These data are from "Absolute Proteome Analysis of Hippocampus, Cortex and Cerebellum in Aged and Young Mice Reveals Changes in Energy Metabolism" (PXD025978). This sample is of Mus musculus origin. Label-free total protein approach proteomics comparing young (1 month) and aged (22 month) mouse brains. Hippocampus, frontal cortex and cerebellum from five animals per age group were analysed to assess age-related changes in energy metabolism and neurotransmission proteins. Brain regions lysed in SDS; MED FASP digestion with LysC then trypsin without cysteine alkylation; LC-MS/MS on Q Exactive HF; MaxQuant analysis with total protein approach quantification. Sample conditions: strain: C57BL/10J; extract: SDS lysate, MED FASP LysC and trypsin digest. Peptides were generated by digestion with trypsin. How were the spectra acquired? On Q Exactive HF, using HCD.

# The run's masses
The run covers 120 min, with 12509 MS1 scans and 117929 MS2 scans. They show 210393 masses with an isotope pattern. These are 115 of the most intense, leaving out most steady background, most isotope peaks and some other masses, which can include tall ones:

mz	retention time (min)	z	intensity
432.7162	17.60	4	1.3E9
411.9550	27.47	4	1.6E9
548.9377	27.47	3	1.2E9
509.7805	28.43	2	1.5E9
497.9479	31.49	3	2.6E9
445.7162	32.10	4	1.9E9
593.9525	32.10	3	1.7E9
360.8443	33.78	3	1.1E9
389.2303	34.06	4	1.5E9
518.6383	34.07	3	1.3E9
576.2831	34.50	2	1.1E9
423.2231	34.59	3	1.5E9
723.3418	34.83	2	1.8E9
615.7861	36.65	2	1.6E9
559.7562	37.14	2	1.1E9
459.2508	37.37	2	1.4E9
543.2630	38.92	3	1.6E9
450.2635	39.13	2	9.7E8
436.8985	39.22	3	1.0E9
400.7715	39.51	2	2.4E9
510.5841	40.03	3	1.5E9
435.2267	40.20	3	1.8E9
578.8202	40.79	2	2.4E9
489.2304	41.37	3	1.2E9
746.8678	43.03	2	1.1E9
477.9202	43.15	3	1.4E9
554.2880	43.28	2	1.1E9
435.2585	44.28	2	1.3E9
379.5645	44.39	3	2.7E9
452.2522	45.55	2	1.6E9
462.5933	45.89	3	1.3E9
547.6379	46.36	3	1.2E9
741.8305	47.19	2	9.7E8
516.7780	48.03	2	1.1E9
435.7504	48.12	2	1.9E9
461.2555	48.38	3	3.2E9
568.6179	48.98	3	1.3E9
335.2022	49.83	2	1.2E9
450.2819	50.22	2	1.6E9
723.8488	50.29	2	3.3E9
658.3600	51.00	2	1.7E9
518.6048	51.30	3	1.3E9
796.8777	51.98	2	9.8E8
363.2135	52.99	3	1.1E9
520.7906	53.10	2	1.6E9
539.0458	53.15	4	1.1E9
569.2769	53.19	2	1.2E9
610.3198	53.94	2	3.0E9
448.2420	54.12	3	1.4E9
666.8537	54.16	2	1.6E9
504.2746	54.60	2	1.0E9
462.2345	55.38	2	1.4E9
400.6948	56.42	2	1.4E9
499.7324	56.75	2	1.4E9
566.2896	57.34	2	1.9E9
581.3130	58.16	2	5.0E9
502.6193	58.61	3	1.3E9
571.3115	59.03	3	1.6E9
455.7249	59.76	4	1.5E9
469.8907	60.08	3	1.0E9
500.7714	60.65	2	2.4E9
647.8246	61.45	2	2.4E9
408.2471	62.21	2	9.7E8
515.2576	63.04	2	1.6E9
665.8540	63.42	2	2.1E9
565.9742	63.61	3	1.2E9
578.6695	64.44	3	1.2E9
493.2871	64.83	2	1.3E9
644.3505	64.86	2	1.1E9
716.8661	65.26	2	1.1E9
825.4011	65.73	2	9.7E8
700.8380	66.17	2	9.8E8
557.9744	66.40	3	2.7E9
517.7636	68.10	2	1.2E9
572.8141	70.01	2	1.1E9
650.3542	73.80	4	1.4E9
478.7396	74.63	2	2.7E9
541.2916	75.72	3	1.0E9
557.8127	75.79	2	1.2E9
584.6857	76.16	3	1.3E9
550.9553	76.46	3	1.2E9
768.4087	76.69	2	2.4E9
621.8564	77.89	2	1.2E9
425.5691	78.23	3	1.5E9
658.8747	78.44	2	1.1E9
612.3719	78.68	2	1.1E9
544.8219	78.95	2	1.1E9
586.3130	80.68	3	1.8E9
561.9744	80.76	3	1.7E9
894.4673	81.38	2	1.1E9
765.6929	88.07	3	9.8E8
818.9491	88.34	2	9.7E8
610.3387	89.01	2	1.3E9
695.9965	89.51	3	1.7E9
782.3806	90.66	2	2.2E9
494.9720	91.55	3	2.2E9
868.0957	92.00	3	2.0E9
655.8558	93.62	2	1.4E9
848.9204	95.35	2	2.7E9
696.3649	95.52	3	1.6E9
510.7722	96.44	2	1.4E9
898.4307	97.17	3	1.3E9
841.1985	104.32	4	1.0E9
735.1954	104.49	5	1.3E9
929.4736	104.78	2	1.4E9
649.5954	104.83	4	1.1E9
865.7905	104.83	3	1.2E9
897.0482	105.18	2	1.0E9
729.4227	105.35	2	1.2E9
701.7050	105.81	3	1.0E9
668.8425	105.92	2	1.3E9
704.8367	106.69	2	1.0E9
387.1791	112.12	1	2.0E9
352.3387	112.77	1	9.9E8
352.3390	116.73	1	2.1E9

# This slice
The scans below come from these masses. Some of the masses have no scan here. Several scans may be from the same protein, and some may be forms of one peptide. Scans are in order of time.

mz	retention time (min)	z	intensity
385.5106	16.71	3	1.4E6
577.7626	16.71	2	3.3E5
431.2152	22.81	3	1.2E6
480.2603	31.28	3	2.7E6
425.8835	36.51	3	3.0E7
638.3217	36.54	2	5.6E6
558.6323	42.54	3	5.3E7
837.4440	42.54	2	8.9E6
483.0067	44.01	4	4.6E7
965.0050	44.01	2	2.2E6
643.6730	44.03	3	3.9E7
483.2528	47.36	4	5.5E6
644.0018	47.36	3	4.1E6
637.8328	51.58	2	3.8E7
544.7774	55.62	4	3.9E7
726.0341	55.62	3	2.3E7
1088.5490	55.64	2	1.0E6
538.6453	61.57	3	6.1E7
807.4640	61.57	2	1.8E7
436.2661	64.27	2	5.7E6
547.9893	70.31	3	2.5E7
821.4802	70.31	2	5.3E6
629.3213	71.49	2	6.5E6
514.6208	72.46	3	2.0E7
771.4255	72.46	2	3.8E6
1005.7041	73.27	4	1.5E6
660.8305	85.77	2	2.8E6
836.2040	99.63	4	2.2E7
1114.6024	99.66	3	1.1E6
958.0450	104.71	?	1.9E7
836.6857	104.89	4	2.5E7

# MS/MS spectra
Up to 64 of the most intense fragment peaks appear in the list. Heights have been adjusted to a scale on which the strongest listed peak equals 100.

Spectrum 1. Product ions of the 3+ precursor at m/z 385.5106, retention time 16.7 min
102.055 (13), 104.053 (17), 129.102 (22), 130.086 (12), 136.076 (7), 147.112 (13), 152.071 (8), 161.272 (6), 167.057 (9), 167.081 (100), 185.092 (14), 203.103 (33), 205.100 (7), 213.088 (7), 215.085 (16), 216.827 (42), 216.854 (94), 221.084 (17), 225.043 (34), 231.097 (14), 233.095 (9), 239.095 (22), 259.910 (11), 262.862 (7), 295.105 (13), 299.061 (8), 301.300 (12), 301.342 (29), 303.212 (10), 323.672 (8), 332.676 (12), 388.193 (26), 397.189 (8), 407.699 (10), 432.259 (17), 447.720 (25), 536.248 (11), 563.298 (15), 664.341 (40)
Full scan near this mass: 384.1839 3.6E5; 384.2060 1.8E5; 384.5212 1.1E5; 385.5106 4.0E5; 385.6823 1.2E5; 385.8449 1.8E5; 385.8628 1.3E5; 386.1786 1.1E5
Proposed peptide: EMTETMERK
Certainty: 99%
From: Unconventional myosin-Va (Myo5a, Q99104)
Annotated peaks: y5 = 664.341, y6-H2O^2+ = 388.193, y7^2+ = 447.720, y1-H2O = 129.102, y3 = 432.259, imm M = 104.053, y4 = 563.298, y1 = 147.112, a1 = 102.055, y1-NH3 = 130.086, y5^2+ = 332.676, y2 = 303.212, a2 = 233.095, y5-H2O^2+ = 323.672, y6^2+ = 397.189

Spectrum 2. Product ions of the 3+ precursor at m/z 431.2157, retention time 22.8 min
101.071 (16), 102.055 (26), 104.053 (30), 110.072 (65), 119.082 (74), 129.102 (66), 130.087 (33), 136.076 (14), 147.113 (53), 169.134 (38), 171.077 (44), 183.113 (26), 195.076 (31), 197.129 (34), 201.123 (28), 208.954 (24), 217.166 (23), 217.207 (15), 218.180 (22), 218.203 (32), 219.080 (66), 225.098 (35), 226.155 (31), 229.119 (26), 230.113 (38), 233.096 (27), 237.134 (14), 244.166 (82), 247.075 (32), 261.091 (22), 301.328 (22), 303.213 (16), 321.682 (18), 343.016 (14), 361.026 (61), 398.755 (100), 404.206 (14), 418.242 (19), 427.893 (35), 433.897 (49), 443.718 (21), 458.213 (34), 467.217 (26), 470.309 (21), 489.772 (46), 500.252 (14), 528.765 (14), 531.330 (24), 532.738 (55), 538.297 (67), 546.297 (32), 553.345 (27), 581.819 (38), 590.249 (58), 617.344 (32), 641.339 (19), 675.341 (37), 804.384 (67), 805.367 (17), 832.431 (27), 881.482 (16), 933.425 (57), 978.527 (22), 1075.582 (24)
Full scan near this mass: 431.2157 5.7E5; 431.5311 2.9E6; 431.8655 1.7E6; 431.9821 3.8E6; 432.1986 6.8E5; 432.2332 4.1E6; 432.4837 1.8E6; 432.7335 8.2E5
Proposed peptide: QLM(ox)QDELDRK
Certainty: 90%
From: Unconventional myosin-Va (Myo5a, Q99104)
Annotated peaks: y1-H2O = 129.102, y1 = 147.113, y1-NH3 = 130.087, imm M = 104.053, imm E = 102.055, y4 = 531.330, y7-NH3^2+ = 443.718, y3 = 418.242, y5-H2O^2+ = 321.682, y2 = 303.213, a1 = 101.071
Another precursor seems to contribute: LDMEEEERNK/3 at m/z 431.53, with b2 = 229.119, y4 = 546.297, y5 = 675.341, y6 = 804.384, y7 = 933.425

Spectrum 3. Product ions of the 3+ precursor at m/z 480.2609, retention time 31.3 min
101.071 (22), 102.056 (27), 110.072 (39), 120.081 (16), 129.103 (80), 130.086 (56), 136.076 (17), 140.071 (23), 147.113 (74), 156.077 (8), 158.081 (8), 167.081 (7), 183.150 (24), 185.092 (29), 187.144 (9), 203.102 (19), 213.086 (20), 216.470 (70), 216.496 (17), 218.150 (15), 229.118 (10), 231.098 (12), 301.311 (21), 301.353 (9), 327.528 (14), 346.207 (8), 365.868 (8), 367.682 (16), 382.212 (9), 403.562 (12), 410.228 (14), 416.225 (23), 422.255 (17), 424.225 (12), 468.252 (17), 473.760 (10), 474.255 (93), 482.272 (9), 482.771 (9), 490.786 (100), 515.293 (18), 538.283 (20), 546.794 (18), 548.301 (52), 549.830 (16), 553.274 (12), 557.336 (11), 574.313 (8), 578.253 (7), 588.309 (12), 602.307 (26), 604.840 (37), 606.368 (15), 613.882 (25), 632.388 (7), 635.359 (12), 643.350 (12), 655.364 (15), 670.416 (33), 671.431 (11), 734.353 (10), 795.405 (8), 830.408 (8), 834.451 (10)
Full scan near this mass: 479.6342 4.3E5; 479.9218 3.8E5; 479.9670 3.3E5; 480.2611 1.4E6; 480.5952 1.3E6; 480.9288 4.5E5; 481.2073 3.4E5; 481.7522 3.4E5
Proposed peptide: ETLN(deam)HRIVEQAK
Certainty: 99%
From: Unconventional myosin-Va (Myo5a, Q99104)
Annotated peaks: y8^2+ = 490.786, p-H2O^3+ = 474.255, y1-H2O = 129.103, y1 = 147.113, y1-NH3 = 130.086, y9^2+ = 548.301, imm H = 110.072, y10^2+ = 604.840, a1 = 102.056, b10-H2O^2+ = 602.307, imm Q = 101.071, b9-H2O^2+ = 538.283, b2-H2O = 213.086, a2 = 203.102, y7^2+ = 422.255, b6-H2O^2+ = 367.682, y2 = 218.150, y11^2+ = 655.364, y10^3+ = 403.562, b7-H2O^2+ = 424.225, b2 = 231.098, b8-H2O^2+ = 473.760, internal-LN(deam) = 229.118, b6-H2O = 734.353, y8-NH3^2+ M+1 = 482.771, y8-NH3^2+ = 482.272, y3 = 346.207, y5 = 574.313, y9^3+ = 365.868, b5-H2O = 578.253

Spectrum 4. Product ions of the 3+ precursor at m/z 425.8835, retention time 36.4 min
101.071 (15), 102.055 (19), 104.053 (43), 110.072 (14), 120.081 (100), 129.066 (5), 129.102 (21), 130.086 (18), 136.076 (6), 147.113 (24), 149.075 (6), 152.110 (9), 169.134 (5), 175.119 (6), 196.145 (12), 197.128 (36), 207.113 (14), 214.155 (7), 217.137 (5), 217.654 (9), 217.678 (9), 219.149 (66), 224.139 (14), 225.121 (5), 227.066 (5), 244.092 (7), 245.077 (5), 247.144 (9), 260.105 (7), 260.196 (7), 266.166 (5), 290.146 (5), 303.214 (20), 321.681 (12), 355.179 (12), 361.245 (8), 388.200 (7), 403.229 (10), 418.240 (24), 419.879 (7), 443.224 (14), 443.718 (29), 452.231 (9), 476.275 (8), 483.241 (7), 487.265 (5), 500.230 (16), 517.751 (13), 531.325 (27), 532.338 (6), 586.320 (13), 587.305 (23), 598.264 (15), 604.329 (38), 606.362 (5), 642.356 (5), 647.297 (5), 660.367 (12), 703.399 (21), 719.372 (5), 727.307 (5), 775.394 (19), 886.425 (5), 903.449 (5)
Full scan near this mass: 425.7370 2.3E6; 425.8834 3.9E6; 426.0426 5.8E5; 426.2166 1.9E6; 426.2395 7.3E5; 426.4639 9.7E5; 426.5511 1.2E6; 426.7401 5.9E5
Relative to scan 2, the neutral mass is about 16.00 Da lighter. Recurring here: scan 2's y1, y2, y3 and y4.
Proposed peptide: QLMQDELDRK
Certainty: 99%
From: Unconventional myosin-Va (Myo5a, Q99104)
Annotated peaks: imm M = 104.053, y7-NH3^2+ = 443.718, y4 = 531.325, y1 = 147.113, y3 = 418.240, y1-H2O = 129.102, y2 = 303.214, y6 = 775.394, imm E = 102.055, y1-NH3 = 130.086, a1 = 101.071, b5-H2O = 598.264, y7-H2O^2+ = 443.224, b2-H2O = 224.139, y8^2+ = 517.751, b3-H2O = 355.179, y5-H2O^2+ = 321.681, y5 = 660.367, y7^2+ = 452.231, y2^2+ = 152.110, a2 = 214.155, b4-H2O = 483.241, p-H2O^3+ = 419.879, internal-QD = 244.092, y6^2+ = 388.200, internal-MQ = 260.105, b2-NH3 = 225.121, y4^2+ = 266.166, y7-NH3 = 886.425, internal-DE-H2O = 227.066, y7 = 903.449, y5-H2O = 642.356, internal-DE = 245.077, b6-H2O = 727.307

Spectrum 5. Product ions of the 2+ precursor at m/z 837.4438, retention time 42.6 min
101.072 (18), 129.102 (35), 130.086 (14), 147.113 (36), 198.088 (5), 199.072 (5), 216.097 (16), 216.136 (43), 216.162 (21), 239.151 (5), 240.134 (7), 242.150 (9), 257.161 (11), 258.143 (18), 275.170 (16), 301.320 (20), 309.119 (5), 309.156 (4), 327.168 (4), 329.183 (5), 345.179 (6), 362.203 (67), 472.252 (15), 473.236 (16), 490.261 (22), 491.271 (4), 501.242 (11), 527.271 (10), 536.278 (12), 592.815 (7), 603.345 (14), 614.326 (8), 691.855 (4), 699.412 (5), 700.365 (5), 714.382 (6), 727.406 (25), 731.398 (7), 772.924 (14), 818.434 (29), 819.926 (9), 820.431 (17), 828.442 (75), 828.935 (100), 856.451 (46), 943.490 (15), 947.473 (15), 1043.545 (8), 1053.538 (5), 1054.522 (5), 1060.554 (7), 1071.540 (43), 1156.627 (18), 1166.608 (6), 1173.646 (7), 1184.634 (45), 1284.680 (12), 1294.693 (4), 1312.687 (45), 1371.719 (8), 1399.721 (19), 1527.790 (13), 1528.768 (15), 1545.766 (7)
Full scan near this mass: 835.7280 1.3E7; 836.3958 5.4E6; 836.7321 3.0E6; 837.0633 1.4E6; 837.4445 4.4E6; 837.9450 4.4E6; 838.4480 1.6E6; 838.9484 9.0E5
Proposed peptide: ETNRLLESQLQSQK
Certainty: 99%
From: Unconventional myosin-Va (Myo5a, Q99104)
Annotated peaks: p-NH3^2+ = 828.935, p-H2O^2+ = 828.442, y3 = 362.203, b7 = 856.451, b11 = 1312.687, b10 = 1184.634, b9 = 1071.540, y1 = 147.113, y1-H2O = 129.102, y7 = 818.434, b6 = 727.406, y4 = 490.261, b12 = 1399.721, imm Q = 101.072, y2-NH3 = 258.143, y10-NH3 = 1156.627, y4-NH3 = 473.236, y2 = 275.170, internal-TN = 216.097, b8^2+ = 472.252, b8 = 943.490, y8 = 947.473, y1-NH3 = 130.086, y5 = 603.345, y13^2+ = 772.924, b13 = 1527.790, b9^2+ = 536.278, y2-H2O = 257.161, b4 = 501.242, b9-H2O^2+ = 527.271, internal-QL = 242.150, a12 = 1371.719, b5 = 614.326, y9-NH3 = 1043.545, y9 = 1060.554, b10^2+ = 592.815, y10 = 1173.646, y6 = 731.398, y6-NH3 = 714.382, b10-H2O = 1166.608, y3-NH3 = 345.179, a6 = 699.412, internal-TN-H2O = 198.088, b9-NH3 = 1054.522, b9-H2O = 1053.538, b12^2+ = 700.365, internal-SQL = 329.183, b12-NH3^2+ = 691.855, b11-H2O = 1294.693

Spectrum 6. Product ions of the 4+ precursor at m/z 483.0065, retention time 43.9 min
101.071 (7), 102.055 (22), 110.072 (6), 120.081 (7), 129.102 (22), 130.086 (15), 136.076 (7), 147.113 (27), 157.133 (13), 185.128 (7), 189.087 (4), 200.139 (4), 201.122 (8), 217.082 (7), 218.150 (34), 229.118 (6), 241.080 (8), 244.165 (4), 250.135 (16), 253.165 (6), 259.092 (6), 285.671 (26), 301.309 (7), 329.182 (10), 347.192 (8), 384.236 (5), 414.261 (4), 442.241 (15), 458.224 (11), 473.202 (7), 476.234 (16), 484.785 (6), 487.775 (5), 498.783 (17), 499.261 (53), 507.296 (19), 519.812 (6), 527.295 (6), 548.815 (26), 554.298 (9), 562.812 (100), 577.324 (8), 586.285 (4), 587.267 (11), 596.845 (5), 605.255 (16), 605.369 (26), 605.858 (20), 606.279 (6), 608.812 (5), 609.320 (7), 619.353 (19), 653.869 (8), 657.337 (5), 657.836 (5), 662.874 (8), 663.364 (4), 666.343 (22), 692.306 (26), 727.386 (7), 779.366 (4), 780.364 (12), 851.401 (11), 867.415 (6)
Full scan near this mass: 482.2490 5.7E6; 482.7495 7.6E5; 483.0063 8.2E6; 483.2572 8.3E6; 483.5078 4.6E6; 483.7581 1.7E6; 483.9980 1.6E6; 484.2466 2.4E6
Proposed peptide: LRNDVERLQLSEEEAK
Certainty: 99%
From: Unconventional myosin-Va (Myo5a, Q99104)
Annotated peaks: b9^2+ = 562.812, b4 = 499.261, y2 = 218.150, y1 = 147.113, y6 = 692.306, y1-H2O = 129.102, y11^2+ = 666.343, imm E = 102.055, b10^2+ = 619.353, b8^2+ = 498.783, y4 = 476.234, b4^2+ = 250.135, b7^2+ = 442.241, y1-NH3 = 130.086, y4-H2O = 458.224, y5-H2O = 587.267, y3-H2O = 329.182, b9-NH3^2+ = 554.298, b11-H2O^2+ = 653.869, y3 = 347.192, b11^2+ = 662.874, internal-EE-H2O = 241.080, y2-NH3 = 201.122, internal-SE = 217.082, imm Q = 101.071, internal-EE = 259.092, internal-ERLQ = 527.295, b2-NH3 = 253.165, internal-VE = 229.118, y11-NH3^2+ = 657.836, y11-H2O^2+ = 657.337, b3 = 384.236, y2-H2O = 200.139, internal-SE-CO = 189.087

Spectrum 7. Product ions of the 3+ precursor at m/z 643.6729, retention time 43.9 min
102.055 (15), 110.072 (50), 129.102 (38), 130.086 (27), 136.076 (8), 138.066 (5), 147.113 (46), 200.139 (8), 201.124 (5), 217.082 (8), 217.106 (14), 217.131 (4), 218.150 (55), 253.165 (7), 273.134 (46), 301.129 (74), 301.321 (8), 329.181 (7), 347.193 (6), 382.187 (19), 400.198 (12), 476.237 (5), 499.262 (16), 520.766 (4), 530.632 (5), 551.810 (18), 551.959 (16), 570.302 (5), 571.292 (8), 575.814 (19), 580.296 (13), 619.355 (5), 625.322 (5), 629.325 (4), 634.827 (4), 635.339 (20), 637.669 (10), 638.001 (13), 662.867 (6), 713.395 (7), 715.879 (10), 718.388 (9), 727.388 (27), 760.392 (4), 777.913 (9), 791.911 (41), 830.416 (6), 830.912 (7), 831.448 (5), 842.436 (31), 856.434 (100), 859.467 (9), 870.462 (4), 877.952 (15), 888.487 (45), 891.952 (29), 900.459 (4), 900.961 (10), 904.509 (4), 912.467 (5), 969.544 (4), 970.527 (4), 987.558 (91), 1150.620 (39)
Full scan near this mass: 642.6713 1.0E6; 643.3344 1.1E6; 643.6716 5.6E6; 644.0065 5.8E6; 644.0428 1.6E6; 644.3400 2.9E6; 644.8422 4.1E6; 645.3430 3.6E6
The same neutral mass as scan 6, at another charge and at about the same time. Recurring here: scan 6's b4, b10^2+, b11^2+, y1, y2, y3 and y4.
Proposed peptide: LRNDVERLQLSEEEAK
Certainty: 99%
From: Unconventional myosin-Va (Myo5a, Q99104)
Annotated peaks: b14^2+ = 856.434, y2 = 218.150, y1 = 147.113, b13^2+ = 791.911, y1-H2O = 129.102, b15^2+ = 891.952, y1-NH3 = 130.086, b12^2+ = 727.388, b4 = 499.262, imm E = 102.055, p-NH3^3+ = 638.001, p-H2O^3+ = 637.669, y12^2+ = 715.879, b12-H2O^2+ = 718.388, y2-H2O = 200.139, y3-H2O = 329.181, y14^2+ M+1 = 830.912, b2-NH3 = 253.165, b11^2+ = 662.867, y14^2+ = 830.416, y3 = 347.193, y4 = 476.237, y2-NH3 = 201.124, b10^2+ = 619.355

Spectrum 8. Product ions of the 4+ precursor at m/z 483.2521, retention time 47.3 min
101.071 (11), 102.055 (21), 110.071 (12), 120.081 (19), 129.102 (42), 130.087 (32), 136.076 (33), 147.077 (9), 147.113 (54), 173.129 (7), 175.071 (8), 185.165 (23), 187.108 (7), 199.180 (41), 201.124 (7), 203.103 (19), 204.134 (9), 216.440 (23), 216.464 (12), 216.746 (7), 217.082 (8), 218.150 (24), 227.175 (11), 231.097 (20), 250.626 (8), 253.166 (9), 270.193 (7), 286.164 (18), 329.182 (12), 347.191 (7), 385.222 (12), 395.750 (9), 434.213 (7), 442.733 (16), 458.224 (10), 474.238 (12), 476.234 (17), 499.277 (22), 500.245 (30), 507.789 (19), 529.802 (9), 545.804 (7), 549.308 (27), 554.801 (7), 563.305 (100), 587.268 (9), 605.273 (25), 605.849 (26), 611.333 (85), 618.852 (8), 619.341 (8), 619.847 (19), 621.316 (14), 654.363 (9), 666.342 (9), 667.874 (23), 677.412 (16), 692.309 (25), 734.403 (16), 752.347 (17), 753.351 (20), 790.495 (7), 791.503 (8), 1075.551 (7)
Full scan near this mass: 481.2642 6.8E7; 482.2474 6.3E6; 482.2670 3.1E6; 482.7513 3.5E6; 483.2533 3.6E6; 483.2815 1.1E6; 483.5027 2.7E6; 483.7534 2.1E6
Compared with scan 6, this peptide measures about 0.98 Da heavier. Shared peaks include scan 6's y1, y2, y3, y4, y6 and y11^2+. Shifted by that mass, divided by the ion's charge: scan 6's b3 to 385.222, b4 to 500.245, b4^2+ to 250.626, b7^2+ to 442.733, b8^2+ to 499.277.
Proposed peptide: LRN(deam)DVERLQLSEEEAK
Certainty: 98%
From: Unconventional myosin-Va (Myo5a, Q99104)
Annotated peaks: b9^2+ = 563.305, b10-NH3^2+ = 611.333, y1 = 147.113, y1-H2O = 129.102, y1-NH3 = 130.087, b4 = 500.245, y5 = 605.273, y6 = 692.309, y2 = 218.150, b8^2+ = 499.277, imm E = 102.055, b10^2+ = 619.847, y4 = 476.234, b7^2+ = 442.733, y3-H2O = 329.182, b3 = 385.222, imm Q = 101.071, y4-H2O = 458.224, y11^2+ = 666.342, b11-H2O^2+ = 654.363, b2-NH3 = 253.166, y5-H2O = 587.268, internal-SE = 217.082, b4^2+ = 250.626, b2 = 270.193, y2-NH3 = 201.124, y3 = 347.191, b7-NH3^2+ = 434.213

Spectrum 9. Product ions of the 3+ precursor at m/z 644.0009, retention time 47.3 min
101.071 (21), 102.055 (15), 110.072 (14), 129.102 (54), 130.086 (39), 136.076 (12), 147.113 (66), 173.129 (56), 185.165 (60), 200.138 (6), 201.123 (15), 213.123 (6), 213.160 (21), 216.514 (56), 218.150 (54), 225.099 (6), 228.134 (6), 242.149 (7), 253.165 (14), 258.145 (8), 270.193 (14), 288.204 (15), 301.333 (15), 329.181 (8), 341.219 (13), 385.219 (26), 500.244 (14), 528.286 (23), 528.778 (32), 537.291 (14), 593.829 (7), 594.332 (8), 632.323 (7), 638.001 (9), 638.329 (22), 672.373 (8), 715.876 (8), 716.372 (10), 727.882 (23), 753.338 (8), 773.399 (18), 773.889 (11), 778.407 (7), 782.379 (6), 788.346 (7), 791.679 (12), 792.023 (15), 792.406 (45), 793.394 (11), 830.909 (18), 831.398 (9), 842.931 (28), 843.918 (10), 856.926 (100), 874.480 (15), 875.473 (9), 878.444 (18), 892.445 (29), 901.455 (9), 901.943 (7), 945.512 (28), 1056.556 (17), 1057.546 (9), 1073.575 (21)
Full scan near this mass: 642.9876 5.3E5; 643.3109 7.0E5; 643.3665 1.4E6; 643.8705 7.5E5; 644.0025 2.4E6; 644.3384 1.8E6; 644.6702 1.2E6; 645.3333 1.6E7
The same neutral mass as scan 8, at another charge and at about the same time. The peaks in common include that scan's b2, b3, b4, y1 and y2.
Proposed peptide: LRN(deam)DVERLQLSEEEAK
Certainty: 90%
From: Unconventional myosin-Va (Myo5a, Q99104)
Annotated peaks: b14^2+ = 856.926, y1 = 147.113, y1-H2O = 129.102, y2 = 218.150, b13^2+ = 792.406, y1-NH3 = 130.086, b15^2+ = 892.445, b3 = 385.219, b12^2+ = 727.882, p-NH3^3+ = 638.329, imm Q = 101.071, y14^2+ = 830.909, y13^2+ = 773.399, y2-NH3 = 201.123, imm E = 102.055, b4 = 500.244, b2 = 270.193, b2-NH3 = 253.165, y12^2+ M+1 = 716.372, p-H2O^3+ = 638.001, y12^2+ = 715.876, y3-H2O = 329.181, internal-LQ = 242.149, y2-H2O = 200.138

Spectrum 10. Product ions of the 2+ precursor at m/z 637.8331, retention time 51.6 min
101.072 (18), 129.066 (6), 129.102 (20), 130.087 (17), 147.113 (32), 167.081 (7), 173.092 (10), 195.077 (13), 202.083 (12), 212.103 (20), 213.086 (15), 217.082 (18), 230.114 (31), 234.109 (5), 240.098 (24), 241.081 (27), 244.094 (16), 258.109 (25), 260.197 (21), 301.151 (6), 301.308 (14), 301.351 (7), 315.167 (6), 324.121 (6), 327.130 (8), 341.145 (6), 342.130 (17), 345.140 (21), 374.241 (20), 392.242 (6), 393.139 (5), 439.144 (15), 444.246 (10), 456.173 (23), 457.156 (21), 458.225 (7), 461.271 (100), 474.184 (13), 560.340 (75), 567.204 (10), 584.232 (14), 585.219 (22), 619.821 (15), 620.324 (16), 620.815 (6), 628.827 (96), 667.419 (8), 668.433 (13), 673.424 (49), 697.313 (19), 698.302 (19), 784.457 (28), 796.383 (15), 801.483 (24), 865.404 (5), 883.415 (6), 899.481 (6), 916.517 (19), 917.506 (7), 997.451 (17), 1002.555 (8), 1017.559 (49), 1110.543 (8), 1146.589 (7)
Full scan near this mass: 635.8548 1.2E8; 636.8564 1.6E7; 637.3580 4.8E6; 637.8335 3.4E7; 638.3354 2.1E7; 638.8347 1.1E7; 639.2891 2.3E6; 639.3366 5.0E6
Proposed peptide: QETDQLVSNLK
Certainty: 99%
From: Unconventional myosin-Va (Myo5a, Q99104)
Annotated peaks: y4 = 461.271, p-H2O^2+ = 628.827, y5 = 560.340, y9 = 1017.559, y6 = 673.424, y1 = 147.113, a2 = 230.114, y7-NH3 = 784.457, b2-NH3 = 241.081, b2 = 258.109, y7 = 801.483, b2-H2O = 240.098, b4-H2O = 456.173, b5-NH3 = 585.219, internal-TDQ = 345.140, b4-NH3 = 457.156, y2 = 260.197, y3 = 374.241, y1-H2O = 129.102, y8 = 916.517, b6-H2O = 697.313, b6-NH3 = 698.302, a1 = 101.072, internal-TD = 217.082, b3-NH3 = 342.130, b9-H2O = 997.451, y1-NH3 = 130.087, internal-DQ = 244.094, b7-H2O = 796.383, b5-H2O = 584.232, b4 = 474.184, internal-SN = 202.083, y4-NH3 = 444.246, internal-TDQ-H2O = 327.130, b10-H2O = 1110.543, internal-TDQL = 458.225, y8-NH3 = 899.481, y7-H2O^2+ = 392.242, internal-VSN = 301.151, b3-H2O = 341.145, b8-H2O = 883.415, internal-SNL = 315.167

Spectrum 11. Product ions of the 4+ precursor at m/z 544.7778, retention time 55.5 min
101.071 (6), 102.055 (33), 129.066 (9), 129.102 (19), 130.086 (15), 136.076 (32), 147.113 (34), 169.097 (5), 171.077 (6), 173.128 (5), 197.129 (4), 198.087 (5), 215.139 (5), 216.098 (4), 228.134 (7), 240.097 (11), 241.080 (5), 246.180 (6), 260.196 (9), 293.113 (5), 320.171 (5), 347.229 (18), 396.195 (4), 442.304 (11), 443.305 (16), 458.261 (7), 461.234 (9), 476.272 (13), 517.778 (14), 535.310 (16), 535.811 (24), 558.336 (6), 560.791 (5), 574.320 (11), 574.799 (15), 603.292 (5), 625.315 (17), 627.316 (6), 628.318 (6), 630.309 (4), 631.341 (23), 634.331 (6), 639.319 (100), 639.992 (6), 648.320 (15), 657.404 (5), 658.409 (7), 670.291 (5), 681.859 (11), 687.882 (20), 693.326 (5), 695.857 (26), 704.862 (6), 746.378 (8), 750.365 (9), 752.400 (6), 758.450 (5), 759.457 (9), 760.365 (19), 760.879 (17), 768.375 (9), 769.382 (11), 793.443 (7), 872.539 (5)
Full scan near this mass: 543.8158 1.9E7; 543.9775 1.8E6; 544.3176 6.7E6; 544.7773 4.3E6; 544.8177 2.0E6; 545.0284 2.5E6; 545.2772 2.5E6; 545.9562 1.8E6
Proposed peptide: EEERPQIRGAELEYESLK
Certainty: 90%
From: Unconventional myosin-Va (Myo5a, Q99104)
Annotated peaks: b11-H2O^2+ = 639.319, y1 = 147.113, a1 = 102.055, imm Y = 136.076, b12-H2O^2+ = 695.857, y1-H2O = 129.102, y3 = 347.229, b11^2+ = 648.320, y1-NH3 = 130.086, b10-H2O^2+ = 574.799, y4 = 476.272, b13^2+ = 769.382, internal-GA = 129.066, y2 = 260.196, y6 = 768.375, y6-H2O = 750.365, y4-H2O = 458.261, b12^2+ = 704.862, imm Q = 101.071, internal-EY = 293.113, y5^2+ = 320.171, b2-H2O = 241.080

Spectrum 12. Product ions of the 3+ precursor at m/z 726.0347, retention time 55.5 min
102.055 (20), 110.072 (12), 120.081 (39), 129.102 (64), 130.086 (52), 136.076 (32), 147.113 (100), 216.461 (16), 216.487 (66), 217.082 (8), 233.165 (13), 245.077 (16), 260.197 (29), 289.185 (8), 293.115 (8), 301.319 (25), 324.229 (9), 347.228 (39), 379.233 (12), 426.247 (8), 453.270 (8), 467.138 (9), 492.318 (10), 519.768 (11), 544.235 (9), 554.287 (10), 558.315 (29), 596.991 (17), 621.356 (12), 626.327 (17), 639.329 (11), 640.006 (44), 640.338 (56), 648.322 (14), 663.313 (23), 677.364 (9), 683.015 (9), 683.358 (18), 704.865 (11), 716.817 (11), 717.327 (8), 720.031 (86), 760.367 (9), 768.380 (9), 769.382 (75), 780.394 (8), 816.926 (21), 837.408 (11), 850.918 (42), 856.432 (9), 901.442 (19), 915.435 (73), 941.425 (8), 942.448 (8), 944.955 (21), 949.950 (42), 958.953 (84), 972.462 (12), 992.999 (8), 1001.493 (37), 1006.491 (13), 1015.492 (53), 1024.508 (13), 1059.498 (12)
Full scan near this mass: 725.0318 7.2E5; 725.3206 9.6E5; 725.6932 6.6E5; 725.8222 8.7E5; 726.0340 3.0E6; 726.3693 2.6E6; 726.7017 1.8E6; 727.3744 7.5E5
Same neutral mass as scan 11, at another charge and at about the same time. Shared peaks include that scan's b11^2+, b12^2+, b13^2+, y1, y2, y3 and y6.
Proposed peptide: EEERPQIRGAELEYESLK
Certainty: 99%
From: Unconventional myosin-Va (Myo5a, Q99104)
Annotated peaks: y1 = 147.113, p-H2O^3+ = 720.031, b16^2+ = 958.953, b13^2+ = 769.382, b15^2+ = 915.435, y1-H2O = 129.102, y16^3+ M+1 = 640.338, b17^2+ = 1015.492, y1-NH3 = 130.086, y16^3+ = 640.006, b14^2+ = 850.918, b16-H2O^2+ = 949.950, y3 = 347.228, imm Y = 136.076, y2 = 260.197, y14^2+ = 816.926, a1 = 102.055, y15^3+ = 596.991, b11^2+ = 648.322, b17-H2O^2+ = 1006.491, y5 = 639.329, b12^2+ = 704.865, b8^2+ = 519.768, y17^3+ = 683.015, b4 = 544.235, y6 = 768.380, internal-ES = 217.082, internal-EY = 293.115

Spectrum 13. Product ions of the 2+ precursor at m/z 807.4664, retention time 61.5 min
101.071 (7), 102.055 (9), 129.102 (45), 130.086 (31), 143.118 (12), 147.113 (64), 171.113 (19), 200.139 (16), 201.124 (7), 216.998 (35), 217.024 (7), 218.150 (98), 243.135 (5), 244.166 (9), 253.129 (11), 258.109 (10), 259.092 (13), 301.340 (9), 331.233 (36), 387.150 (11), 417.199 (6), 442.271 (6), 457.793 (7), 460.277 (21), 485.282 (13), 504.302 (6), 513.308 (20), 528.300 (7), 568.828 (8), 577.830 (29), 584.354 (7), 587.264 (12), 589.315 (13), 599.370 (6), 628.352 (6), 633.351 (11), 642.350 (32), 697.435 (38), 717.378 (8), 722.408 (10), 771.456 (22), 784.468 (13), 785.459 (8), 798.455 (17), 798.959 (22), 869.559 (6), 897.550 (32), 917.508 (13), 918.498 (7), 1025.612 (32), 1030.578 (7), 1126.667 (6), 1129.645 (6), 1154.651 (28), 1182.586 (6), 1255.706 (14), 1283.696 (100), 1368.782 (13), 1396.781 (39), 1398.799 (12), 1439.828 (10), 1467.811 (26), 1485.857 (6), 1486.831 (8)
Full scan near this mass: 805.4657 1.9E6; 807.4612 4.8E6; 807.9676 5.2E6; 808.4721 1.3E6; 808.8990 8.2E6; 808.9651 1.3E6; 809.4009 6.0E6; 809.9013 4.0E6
Proposed peptide: VATGRVLSLQEEIAK
Certainty: 99%
From: Unconventional myosin-Va (Myo5a, Q99104)
Annotated peaks: b12 = 1283.696, y2 = 218.150, y1 = 147.113, y1-H2O = 129.102, b13 = 1396.781, b7 = 697.435, y3 = 331.233, b10 = 1025.612, b9 = 897.550, b12^2+ = 642.350, y1-NH3 = 130.086, b11^2+ = 577.830, b11 = 1154.651, b14 = 1467.811, p-H2O^2+ M+1 = 798.959, y4 = 460.277, b10^2+ = 513.308, b2 = 171.113, p-H2O^2+ = 798.455, y2-H2O = 200.139, a12 = 1255.706, internal-EE = 259.092, b8 = 784.468, y5 = 589.315, a13 = 1368.782, b5 = 485.282, a2 = 143.118, b12-H2O^2+ = 633.351, internal-QEE = 387.150, a14 = 1439.828, y13^2+ = 722.408, internal-QE = 258.109, a3 = 244.166, imm E = 102.055, b11-H2O^2+ = 568.828, y6 = 717.378, y2-NH3 = 201.124, y9 = 1030.578, imm Q = 101.071, b6 = 584.354, y10 = 1129.645, b10-H2O^2+ = 504.302, y4-H2O = 442.271, a9 = 869.559, internal-EI = 243.135

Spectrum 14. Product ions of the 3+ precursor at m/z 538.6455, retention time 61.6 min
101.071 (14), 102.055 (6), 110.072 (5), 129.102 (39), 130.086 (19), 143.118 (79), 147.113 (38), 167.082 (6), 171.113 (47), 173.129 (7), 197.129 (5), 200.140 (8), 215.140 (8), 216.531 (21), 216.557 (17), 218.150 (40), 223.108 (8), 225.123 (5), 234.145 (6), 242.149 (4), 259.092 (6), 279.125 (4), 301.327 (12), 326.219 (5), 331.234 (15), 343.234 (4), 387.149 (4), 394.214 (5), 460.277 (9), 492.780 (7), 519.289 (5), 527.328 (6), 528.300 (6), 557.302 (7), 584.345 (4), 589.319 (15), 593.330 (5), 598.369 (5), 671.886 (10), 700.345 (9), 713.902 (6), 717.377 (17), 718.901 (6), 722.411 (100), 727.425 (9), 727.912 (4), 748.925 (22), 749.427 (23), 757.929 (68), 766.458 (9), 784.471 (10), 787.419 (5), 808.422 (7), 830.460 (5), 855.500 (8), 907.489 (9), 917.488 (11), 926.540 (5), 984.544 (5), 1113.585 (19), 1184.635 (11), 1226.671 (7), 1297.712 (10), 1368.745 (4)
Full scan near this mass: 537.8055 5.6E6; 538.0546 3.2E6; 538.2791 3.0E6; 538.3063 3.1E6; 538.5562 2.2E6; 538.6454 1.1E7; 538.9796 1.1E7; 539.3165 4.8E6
The same neutral mass as scan 13, at another charge and at about the same time. Shared peaks include scan 13's b8, y1, y2, y3, y4, y5, y6 and y13^2+.
Proposed peptide: VATGRVLSLQEEIAK
Certainty: 99%
From: Unconventional myosin-Va (Myo5a, Q99104)
Annotated peaks: y13^2+ = 722.411, a2 = 143.118, y14^2+ = 757.929, b2 = 171.113, y2 = 218.150, y1-H2O = 129.102, y1 = 147.113, y14-H2O^2+ M+1 = 749.427, y14-H2O^2+ = 748.925, y1-NH3 = 130.086, y6 = 717.377, y3 = 331.234, y5 = 589.319, imm Q = 101.071, y8 = 917.488, y12^2+ = 671.886, b8 = 784.471, y4 = 460.277, y6-NH3 = 700.345, b8-H2O = 766.458, y2-H2O = 200.140, imm E = 102.055, y13-NH3^2+ = 713.902, internal-EE = 259.092, y7 = 830.460, internal-QEE = 387.149, b6 = 584.345, internal-LQ = 242.149

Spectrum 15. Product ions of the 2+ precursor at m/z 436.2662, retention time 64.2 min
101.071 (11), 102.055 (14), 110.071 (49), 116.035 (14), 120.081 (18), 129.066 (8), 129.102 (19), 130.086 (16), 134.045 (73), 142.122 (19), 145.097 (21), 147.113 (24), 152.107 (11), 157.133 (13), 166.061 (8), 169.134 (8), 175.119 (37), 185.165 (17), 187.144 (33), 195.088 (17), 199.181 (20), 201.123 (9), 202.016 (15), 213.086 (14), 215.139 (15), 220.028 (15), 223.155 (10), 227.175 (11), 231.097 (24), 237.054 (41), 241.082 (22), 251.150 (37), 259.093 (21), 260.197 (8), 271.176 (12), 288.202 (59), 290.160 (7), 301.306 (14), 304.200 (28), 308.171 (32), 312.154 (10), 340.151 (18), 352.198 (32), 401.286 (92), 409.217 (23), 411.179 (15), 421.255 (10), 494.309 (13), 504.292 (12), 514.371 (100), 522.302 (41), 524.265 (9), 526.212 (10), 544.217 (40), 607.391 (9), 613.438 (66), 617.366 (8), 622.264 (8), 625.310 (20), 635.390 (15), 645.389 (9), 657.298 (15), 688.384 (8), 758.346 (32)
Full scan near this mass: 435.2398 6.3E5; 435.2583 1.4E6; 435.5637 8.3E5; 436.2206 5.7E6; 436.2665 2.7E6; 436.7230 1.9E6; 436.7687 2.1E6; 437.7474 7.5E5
Proposed peptide: EEVLILR
Certainty: 99%
From: Unconventional myosin-Va (Myo5a, Q99104) (or a close relative)
Annotated peaks: y4 = 514.371, y3 = 401.286, y5 = 613.438, y2 = 288.202, y1 = 175.119, a2 = 231.097, b2-H2O = 241.082, b2 = 259.093, b3-H2O = 340.151, a1 = 102.055, y2-NH3 = 271.176

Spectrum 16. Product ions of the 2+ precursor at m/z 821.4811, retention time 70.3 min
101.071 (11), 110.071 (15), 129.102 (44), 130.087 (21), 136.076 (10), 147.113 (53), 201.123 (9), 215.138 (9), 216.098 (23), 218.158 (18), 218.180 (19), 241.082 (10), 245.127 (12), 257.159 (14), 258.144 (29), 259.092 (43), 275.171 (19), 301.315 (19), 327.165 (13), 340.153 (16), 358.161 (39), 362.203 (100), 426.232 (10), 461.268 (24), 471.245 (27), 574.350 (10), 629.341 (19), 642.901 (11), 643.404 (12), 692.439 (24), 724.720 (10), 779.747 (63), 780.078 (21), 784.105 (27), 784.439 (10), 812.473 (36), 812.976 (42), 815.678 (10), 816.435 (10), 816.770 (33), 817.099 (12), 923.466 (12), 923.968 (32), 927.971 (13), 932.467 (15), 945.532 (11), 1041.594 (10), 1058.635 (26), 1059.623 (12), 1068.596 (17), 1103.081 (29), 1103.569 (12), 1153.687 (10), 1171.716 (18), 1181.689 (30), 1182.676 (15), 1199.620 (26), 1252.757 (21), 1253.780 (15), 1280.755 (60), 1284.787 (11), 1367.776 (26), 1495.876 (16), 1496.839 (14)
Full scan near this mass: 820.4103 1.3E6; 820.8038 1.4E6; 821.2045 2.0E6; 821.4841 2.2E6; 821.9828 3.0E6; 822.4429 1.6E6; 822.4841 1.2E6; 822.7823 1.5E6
Compared with scan 15, this peptide measures about 770.43 Da heavier. Recurring here: scan 15's b2. Moved by the same mass: scan 15's y1 to 945.532 (y8 here), y2 to 1058.635 (y9 here), y3 to 1171.716 (y10 here), y4 to 1284.787 (y11 here).
Proposed peptide: EEVLILRSQLVSQK
Certainty: 99%
From: Unconventional myosin-Va (Myo5a, Q99104)
Annotated peaks: y3 = 362.203, b11 = 1280.755, y1 = 147.113, y1-H2O = 129.102, b2 = 259.092, p-NH3^2+ = 812.976, b3 = 358.161, p-H2O^2+ = 812.473, b10 = 1181.689, y2-NH3 = 258.144, b4 = 471.245, b12 = 1367.776, y9 = 1058.635, y12^2+ = 692.439, y4 = 461.268, internal-SQ = 216.098, y1-NH3 = 130.087, a11 = 1252.757, y2 = 275.171, y10 = 1171.716, b9 = 1068.596, b3-H2O = 340.153, y2-H2O = 257.159, y11^2+ M+1 = 643.404, imm Q = 101.071, y11^2+ = 642.901, y11 = 1284.787, y8 = 945.532, y5 = 574.350, y10-H2O = 1153.687, b2-H2O = 241.082, y9-NH3 = 1041.594

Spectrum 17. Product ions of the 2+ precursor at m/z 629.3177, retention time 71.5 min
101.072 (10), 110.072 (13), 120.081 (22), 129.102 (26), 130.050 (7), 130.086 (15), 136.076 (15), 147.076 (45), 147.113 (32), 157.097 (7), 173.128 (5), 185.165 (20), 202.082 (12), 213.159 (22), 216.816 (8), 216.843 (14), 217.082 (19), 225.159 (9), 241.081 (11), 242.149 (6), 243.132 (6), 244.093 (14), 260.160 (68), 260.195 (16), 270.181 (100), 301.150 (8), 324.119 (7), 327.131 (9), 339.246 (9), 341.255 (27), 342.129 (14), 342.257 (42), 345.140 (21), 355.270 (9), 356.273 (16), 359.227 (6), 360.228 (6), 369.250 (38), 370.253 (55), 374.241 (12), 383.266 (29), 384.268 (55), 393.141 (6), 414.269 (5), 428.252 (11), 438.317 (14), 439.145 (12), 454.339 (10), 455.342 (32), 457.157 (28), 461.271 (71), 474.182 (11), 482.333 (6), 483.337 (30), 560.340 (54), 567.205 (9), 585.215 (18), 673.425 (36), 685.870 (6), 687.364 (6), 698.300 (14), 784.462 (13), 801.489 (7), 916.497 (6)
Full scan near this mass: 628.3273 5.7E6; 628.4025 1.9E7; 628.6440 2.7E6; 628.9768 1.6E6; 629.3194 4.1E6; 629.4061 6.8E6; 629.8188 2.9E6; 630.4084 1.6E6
Against scan 10, the neutral mass is about 17.03 Da lighter. The peaks in common include that scan's y1, y2, y3, y4, y5, y6 and y7. Moved by the same mass: scan 10's b2 to 241.081, b4 to 457.157.
Proposed peptide: (pyro)-QETDQLVSNLK
Certainty: 99%
From: Unconventional myosin-Va (Myo5a, Q99104)
Annotated peaks: y4 = 461.271, y5 = 560.340, y6 = 673.425, y1 = 147.113, b4 = 457.157, y1-H2O = 129.102, internal-TDQ = 345.140, b5 = 585.215, y2 = 260.195, y1-NH3 = 130.086, b6 = 698.300, b3 = 342.129, y7-NH3 = 784.462, y3 = 374.241, b4-H2O = 439.145, internal-ETDQ = 474.182, b2 = 241.081, internal-QLVS = 428.252, imm Q = 101.072, b5-H2O = 567.205, internal-TDQ-H2O = 327.131, internal-VSN = 301.150, y7 = 801.489, b3-H2O = 324.119

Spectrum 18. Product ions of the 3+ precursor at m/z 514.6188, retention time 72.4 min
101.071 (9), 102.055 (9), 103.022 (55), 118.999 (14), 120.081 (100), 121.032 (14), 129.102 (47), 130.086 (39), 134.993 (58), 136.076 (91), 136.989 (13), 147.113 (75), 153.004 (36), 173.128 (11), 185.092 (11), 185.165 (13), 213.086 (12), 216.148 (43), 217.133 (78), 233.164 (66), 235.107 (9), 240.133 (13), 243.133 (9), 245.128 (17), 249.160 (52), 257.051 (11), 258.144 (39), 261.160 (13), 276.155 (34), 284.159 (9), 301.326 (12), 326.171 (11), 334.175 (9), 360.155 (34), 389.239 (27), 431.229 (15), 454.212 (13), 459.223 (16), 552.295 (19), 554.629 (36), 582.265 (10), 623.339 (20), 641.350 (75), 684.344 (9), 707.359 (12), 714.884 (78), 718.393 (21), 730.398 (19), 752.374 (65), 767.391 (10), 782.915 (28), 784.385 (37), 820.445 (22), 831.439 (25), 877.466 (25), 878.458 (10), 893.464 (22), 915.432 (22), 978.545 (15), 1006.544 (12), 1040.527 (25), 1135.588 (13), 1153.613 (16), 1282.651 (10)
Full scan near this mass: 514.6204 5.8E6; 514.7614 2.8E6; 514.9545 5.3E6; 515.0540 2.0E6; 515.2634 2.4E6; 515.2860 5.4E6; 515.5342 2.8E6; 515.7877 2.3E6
Proposed peptide: IFFRAGQVAYLEK
Certainty: 99%
From: Unconventional myosin-Va (Myo5a, Q99104) (or a close relative)
Annotated peaks: imm F = 120.081, imm Y = 136.076, y12^2+ = 714.884, y11^2+ = 641.350, y1 = 147.113, a2 = 233.164, y1-H2O = 129.102, y1-NH3 = 130.086, y2-H2O = 258.144, y2 = 276.155, y3 = 389.239, b7 = 820.445, y5 = 623.339, b10 = 1153.613, b2 = 261.160, imm Q = 101.071, internal-AY = 235.107, imm E = 102.055, internal-LE = 243.133
Another precursor seems to contribute: LYGIQGFCK/2 at m/z 514.76, with b3 = 334.175, y4 = 454.212, y5 = 582.265, y7 = 752.374, y8 = 915.432

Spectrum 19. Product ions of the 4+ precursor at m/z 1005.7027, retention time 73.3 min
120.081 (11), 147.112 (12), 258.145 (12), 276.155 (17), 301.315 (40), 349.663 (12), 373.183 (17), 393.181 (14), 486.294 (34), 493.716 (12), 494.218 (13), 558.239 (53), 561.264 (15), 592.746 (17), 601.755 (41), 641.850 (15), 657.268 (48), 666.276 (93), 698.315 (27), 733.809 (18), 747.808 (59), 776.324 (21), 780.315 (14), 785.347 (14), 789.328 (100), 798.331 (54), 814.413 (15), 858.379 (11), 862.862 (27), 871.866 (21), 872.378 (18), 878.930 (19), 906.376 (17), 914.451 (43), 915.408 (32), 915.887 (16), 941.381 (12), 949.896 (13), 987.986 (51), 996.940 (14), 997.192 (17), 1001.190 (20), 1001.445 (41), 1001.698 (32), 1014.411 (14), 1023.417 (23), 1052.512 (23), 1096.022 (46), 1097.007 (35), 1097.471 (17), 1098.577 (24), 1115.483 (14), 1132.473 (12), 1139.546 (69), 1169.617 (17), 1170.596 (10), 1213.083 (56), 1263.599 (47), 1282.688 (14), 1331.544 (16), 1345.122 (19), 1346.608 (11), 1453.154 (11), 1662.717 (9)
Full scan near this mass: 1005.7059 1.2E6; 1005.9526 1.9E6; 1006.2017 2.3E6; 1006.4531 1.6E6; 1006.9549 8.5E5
Proposed peptide: RTDSTHSSNESEYTFSSEFAETEDIAPRTEEPIEK
Certainty: 99%
From: Unconventional myosin-Va (Myo5a, Q99104)
Annotated peaks: b14-H2O^2+ = 789.328, b12^2+ = 666.276, y20^2+ = 1139.546, b13^2+ = 747.808, y21^2+ = 1213.083, b14^2+ = 798.331, b10^2+ = 558.239, y17^2+ = 987.986, b12-H2O^2+ = 657.268, y22^2+ = 1263.599, y19^2+ = 1096.022, y16^2+ = 914.451, p-NH3^4+ = 1001.445, b11^2+ = 601.755, y4 = 486.294, p-NH3^4+ M+1 = 1001.698, b6 = 698.315, b15-H2O^2+ = 862.862, y9 = 1098.577, b18^2+ = 1023.417, y18^2+ = 1052.512, b15^2+ = 871.866, p-H2O^4+ = 1001.190, y23^2+ = 1345.122, y15^2+ = 878.930, b8 = 872.378, b10-H2O = 1097.471, y2 = 276.155, b16-H2O^2+ = 906.376, b11-H2O^2+ = 592.746, b3 = 373.183, y10 = 1169.617, b12 = 1331.544, y14^2+ = 814.413, y11^2+ = 641.850, b5 = 561.264, b7^2+ = 393.181, b18-H2O^2+ = 1014.411, b7 = 785.347, y11 = 1282.688, b10 = 1115.483, b9^2+ M+1 = 494.218, b17-H2O^2+ = 949.896, y2-H2O = 258.145, b20^2+ = 1132.473, y1 = 147.112, b9^2+ = 493.716, b6^2+ = 349.663, y25^2+ = 1453.154, imm F = 120.081

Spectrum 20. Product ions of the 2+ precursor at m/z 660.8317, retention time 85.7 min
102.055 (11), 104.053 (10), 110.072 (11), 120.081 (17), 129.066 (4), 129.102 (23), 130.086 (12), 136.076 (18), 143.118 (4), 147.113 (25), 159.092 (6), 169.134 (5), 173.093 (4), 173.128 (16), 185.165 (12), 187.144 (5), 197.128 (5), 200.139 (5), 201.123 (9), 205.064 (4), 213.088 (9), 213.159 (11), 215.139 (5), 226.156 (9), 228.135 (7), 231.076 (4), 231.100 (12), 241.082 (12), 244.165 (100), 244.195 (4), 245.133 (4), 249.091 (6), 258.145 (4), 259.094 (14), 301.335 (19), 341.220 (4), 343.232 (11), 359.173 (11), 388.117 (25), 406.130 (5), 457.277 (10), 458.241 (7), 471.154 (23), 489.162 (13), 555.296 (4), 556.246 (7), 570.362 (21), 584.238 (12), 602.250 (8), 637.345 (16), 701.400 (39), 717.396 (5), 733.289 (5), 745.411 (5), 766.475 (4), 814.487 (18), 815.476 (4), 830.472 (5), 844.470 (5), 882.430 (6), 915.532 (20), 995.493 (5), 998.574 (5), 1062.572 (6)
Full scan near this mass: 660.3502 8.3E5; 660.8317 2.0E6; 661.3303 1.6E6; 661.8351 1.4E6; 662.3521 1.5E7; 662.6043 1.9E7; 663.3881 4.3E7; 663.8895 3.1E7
Proposed peptide: EEM(ox)TLMLNVPK
Certainty: 99%
From: Unconventional myosin-Va (Myo5a, Q99104)
Annotated peaks: y2 = 244.165, y6 = 701.400, y1 = 147.113, b3-H2O = 388.117, y1-H2O = 129.102, y5 = 570.362, y8 = 915.532, y7 = 814.487, b2 = 259.094, b4-H2O = 489.162, b2-H2O = 241.082, a2 = 231.100, y1-NH3 = 130.086, internal-MLN = 359.173, y3 = 343.232, a1 = 102.055, y4 = 457.277, imm M = 104.053, y2-H2O = 226.156, b5-H2O = 602.250, internal-LN = 228.135, internal-MLNV = 458.241, internal-M(ox)T = 249.091, y9 = 1062.572, internal-VP-CO = 169.134, b6-H2O = 733.289, b3 = 406.130, internal-VP = 197.128, y9-CH4SO = 998.574, internal-TL = 215.139, internal-LN-CO = 200.139, internal-TL-CO = 187.144, internal-LM = 245.133

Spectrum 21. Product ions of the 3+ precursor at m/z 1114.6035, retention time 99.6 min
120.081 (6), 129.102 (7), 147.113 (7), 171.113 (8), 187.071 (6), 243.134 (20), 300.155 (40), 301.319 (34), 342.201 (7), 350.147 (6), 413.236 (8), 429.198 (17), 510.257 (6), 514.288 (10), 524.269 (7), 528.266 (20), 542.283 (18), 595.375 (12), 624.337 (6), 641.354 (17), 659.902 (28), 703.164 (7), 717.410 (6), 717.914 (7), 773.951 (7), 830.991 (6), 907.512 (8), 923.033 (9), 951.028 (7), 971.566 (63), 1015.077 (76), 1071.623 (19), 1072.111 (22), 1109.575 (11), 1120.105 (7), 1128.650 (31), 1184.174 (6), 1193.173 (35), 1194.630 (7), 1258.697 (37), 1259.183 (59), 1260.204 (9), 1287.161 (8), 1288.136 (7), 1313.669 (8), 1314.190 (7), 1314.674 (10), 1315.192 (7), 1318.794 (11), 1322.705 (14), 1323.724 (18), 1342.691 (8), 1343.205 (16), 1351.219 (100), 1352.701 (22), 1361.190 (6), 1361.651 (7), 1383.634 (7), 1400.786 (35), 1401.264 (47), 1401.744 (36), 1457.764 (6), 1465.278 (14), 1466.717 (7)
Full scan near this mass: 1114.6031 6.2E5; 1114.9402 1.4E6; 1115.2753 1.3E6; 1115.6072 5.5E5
Proposed peptide: IGELEVGQMENISPGQIIDEPIRPVNIPRK
Certainty: 99%
From: Unconventional myosin-Va (Myo5a, Q99104)
Annotated peaks: y24^2+ = 1351.219, y18^2+ = 1015.077, y17^2+ = 971.566, b3 = 300.155, y22^2+ = 1258.697, y21^2+ = 1193.173, y25^2+ = 1400.786, y20^2+ = 1128.650, y11^2+ = 659.902, internal-EL = 243.134, y19^2+ = 1071.623, b5 = 542.283, b6 = 641.354, internal-GELE = 429.198, y23^2+ = 1322.705, y26^2+ = 1465.278, y10^2+ = 595.375, y11 = 1318.794, a5 = 514.288, y16^2+ = 923.033, y24-NH3^2+ = 1342.691, b2 = 171.113, b4 = 413.236, y23-NH3^2+ = 1314.190, y1 = 147.113, y1-H2O = 129.102, b13-NH3 = 1383.634, internal-LEV = 342.201, y13^2+ = 773.951, b5-H2O = 524.269, y12^2+ M+1 = 717.914, y12^2+ = 717.410, y21-H2O^2+ = 1184.174, internal-GE = 187.071, internal-PGQIID = 624.337

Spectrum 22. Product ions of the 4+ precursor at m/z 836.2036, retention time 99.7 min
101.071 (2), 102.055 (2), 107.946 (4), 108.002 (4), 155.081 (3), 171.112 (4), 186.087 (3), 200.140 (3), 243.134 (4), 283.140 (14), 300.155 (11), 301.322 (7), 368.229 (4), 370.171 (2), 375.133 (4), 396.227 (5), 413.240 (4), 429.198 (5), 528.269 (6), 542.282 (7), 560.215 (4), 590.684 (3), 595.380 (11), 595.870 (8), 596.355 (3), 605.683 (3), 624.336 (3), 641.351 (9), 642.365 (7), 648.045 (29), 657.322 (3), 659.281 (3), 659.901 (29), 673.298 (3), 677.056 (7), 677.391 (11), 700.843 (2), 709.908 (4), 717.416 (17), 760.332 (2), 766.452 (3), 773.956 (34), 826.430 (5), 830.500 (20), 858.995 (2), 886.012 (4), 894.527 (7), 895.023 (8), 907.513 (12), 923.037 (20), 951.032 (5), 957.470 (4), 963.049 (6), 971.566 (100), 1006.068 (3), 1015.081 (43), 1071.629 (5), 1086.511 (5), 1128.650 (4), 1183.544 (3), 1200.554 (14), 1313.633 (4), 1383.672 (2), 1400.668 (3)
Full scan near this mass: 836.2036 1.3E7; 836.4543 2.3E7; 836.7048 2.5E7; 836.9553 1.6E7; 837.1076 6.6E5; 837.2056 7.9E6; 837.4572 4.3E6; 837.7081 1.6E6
Same neutral mass as scan 21, at another charge and at about the same time. Shared peaks include that scan's y11^2+, y12^2+, y13^2+, y16^2+, y17^2+, y18^2+, y19^2+ and y20^2+.
Proposed peptide: IGELEVGQMENISPGQIIDEPIRPVNIPRK
Certainty: 99%
From: Unconventional myosin-Va (Myo5a, Q99104)
Annotated peaks: y17^2+ = 971.566, y18^2+ = 1015.081, y13^2+ = 773.956, y17^3+ = 648.045, y11^2+ = 659.901, y14^2+ = 830.500, y16^2+ = 923.037, y12^2+ = 717.416, b11 = 1200.554, internal-PGQ = 283.140, y10^2+ = 595.380, b3 = 300.155, y18^3+ M+1 = 677.391, b6 = 641.351, y15^2+ M+1 = 895.023, b5 = 542.282, y15^2+ = 894.527, y18^3+ = 677.056, y17-NH3^2+ = 963.049, internal-GELE = 429.198, b10 = 1086.511, internal-PGQI = 396.227, b8 = 826.430, y19^2+ = 1071.629, b9 = 957.470, y20^2+ = 1128.650, internal-MEN = 375.133, b12 = 1313.633, b2 = 171.112, internal-EL = 243.134, y15-NH3^2+ = 886.012, b4 = 413.240, y18-H2O^2+ = 1006.068, internal-PGQIID = 624.336, internal-GQ = 186.087, internal-PG = 155.081, b13 = 1400.668, imm E = 102.055, imm Q = 101.071, internal-SPGQ = 370.171

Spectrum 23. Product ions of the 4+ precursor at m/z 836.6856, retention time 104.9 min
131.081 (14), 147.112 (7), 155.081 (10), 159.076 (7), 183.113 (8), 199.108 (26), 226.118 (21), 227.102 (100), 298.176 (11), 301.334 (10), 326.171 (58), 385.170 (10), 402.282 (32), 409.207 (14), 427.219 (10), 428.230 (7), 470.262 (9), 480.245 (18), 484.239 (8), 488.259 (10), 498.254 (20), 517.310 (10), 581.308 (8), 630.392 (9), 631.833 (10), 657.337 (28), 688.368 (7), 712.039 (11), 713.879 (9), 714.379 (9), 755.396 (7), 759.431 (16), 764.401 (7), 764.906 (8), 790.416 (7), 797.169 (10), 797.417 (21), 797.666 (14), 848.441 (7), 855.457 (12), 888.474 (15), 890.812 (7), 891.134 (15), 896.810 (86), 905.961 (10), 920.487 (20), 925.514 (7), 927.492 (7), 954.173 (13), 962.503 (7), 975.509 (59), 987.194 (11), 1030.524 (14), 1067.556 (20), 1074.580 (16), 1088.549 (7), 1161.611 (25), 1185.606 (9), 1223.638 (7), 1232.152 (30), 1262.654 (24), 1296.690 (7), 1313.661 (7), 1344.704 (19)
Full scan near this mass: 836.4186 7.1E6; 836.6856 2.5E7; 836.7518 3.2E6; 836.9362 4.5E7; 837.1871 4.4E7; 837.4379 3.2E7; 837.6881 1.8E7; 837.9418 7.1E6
Proposed peptide: SAPEVTAPGAPAYRVLMEQLTSVSEELDVRK
Certainty: 99%
From: Unconventional myosin-Va (Myo5a, Q99104)
Annotated peaks: internal-PE = 227.102, y24^3+ = 896.810, y8 = 975.509, internal-PEV = 326.171, y3 = 402.282, y21^2+ = 1232.152, internal-PE-CO = 199.108, y10 = 1161.611, y11 = 1262.654, y29^4+ M+1 = 797.417, internal-APG = 226.118, y25^3+ = 920.487, internal-PEVTA = 498.254, y24^2+ = 1344.704, y9 = 1074.580, y6 = 759.431, y7 = 888.474, a2 = 131.081, y29^4+ M+2 = 797.666, y26^3+ = 954.173, y27^3+ = 987.194, y29^4+ = 797.169, b4 = 385.170, internal-PEVT = 427.219, y4 = 517.310, y8^2+ = 488.259, internal-PG = 155.081, y11^2+ = 631.833, y5 = 630.392, b5 = 484.239, y10^2+ = 581.308, y12^2+ = 688.368, b2 = 159.076, y1 = 147.112, y21-NH3^2+ = 1223.638

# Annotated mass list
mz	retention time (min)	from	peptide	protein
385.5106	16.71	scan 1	EMTETMERK	Myo5a
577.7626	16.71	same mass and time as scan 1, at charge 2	EMTETMERK	Myo5a
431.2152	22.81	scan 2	QLM(ox)QDELDRK	Myo5a
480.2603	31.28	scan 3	ETLN(deam)HRIVEQAK	Myo5a
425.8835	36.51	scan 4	QLMQDELDRK	Myo5a
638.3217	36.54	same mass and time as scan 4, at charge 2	QLMQDELDRK	Myo5a
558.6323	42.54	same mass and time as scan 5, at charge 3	ETNRLLESQLQSQK	Myo5a
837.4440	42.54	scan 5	ETNRLLESQLQSQK	Myo5a
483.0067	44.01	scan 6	LRNDVERLQLSEEEAK	Myo5a
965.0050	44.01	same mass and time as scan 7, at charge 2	LRNDVERLQLSEEEAK	Myo5a
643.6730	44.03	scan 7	LRNDVERLQLSEEEAK	Myo5a
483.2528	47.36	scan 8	LRN(deam)DVERLQLSEEEAK	Myo5a
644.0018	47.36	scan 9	LRN(deam)DVERLQLSEEEAK	Myo5a
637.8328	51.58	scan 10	QETDQLVSNLK	Myo5a
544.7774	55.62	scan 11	EEERPQIRGAELEYESLK	Myo5a
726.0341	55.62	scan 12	EEERPQIRGAELEYESLK	Myo5a
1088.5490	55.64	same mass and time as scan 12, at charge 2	EEERPQIRGAELEYESLK	Myo5a
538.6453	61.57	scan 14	VATGRVLSLQEEIAK	Myo5a
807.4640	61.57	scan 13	VATGRVLSLQEEIAK	Myo5a
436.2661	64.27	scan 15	EEVLILR	Myo5a (or a close relative)
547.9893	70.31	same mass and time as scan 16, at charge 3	EEVLILRSQLVSQK	Myo5a
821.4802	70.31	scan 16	EEVLILRSQLVSQK	Myo5a
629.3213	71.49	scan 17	(pyro)-QETDQLVSNLK	Myo5a
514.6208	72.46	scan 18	IFFRAGQVAYLEK	Myo5a (or a close relative)
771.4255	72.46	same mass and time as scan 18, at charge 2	IFFRAGQVAYLEK	Myo5a (or a close relative)
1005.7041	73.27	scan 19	RTDSTHSSNESEYTFSSEFAETEDIAPRTEEPIEK	Myo5a
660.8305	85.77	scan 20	EEM(ox)TLMLNVPK	Myo5a
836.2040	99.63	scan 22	IGELEVGQMENISPGQIIDEPIRPVNIPRK	Myo5a
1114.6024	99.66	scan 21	IGELEVGQMENISPGQIIDEPIRPVNIPRK	Myo5a
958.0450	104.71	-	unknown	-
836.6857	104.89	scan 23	SAPEVTAPGAPAYRVLMEQLTSVSEELDVRK	Myo5a

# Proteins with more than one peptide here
- Scans 1, 2, 3, 4, 5, 6, 7, 8, 9, 10, 11, 12, 13, 14, 15, 16, 17, 18, 19, 20, 21, 22 and 23: 15 peptides of Unconventional myosin-Va (Myo5a, Q99104). These scans cover residues 748-760, 964-994, 1018-1028, 1039-1059, 1097-1107, 1112-1146, 1170-1179, 1190-1207, 1233-1277, 1317-1330 and 1438-1467 of its 1853 residues. 2 of the peptides could also come from a close relative.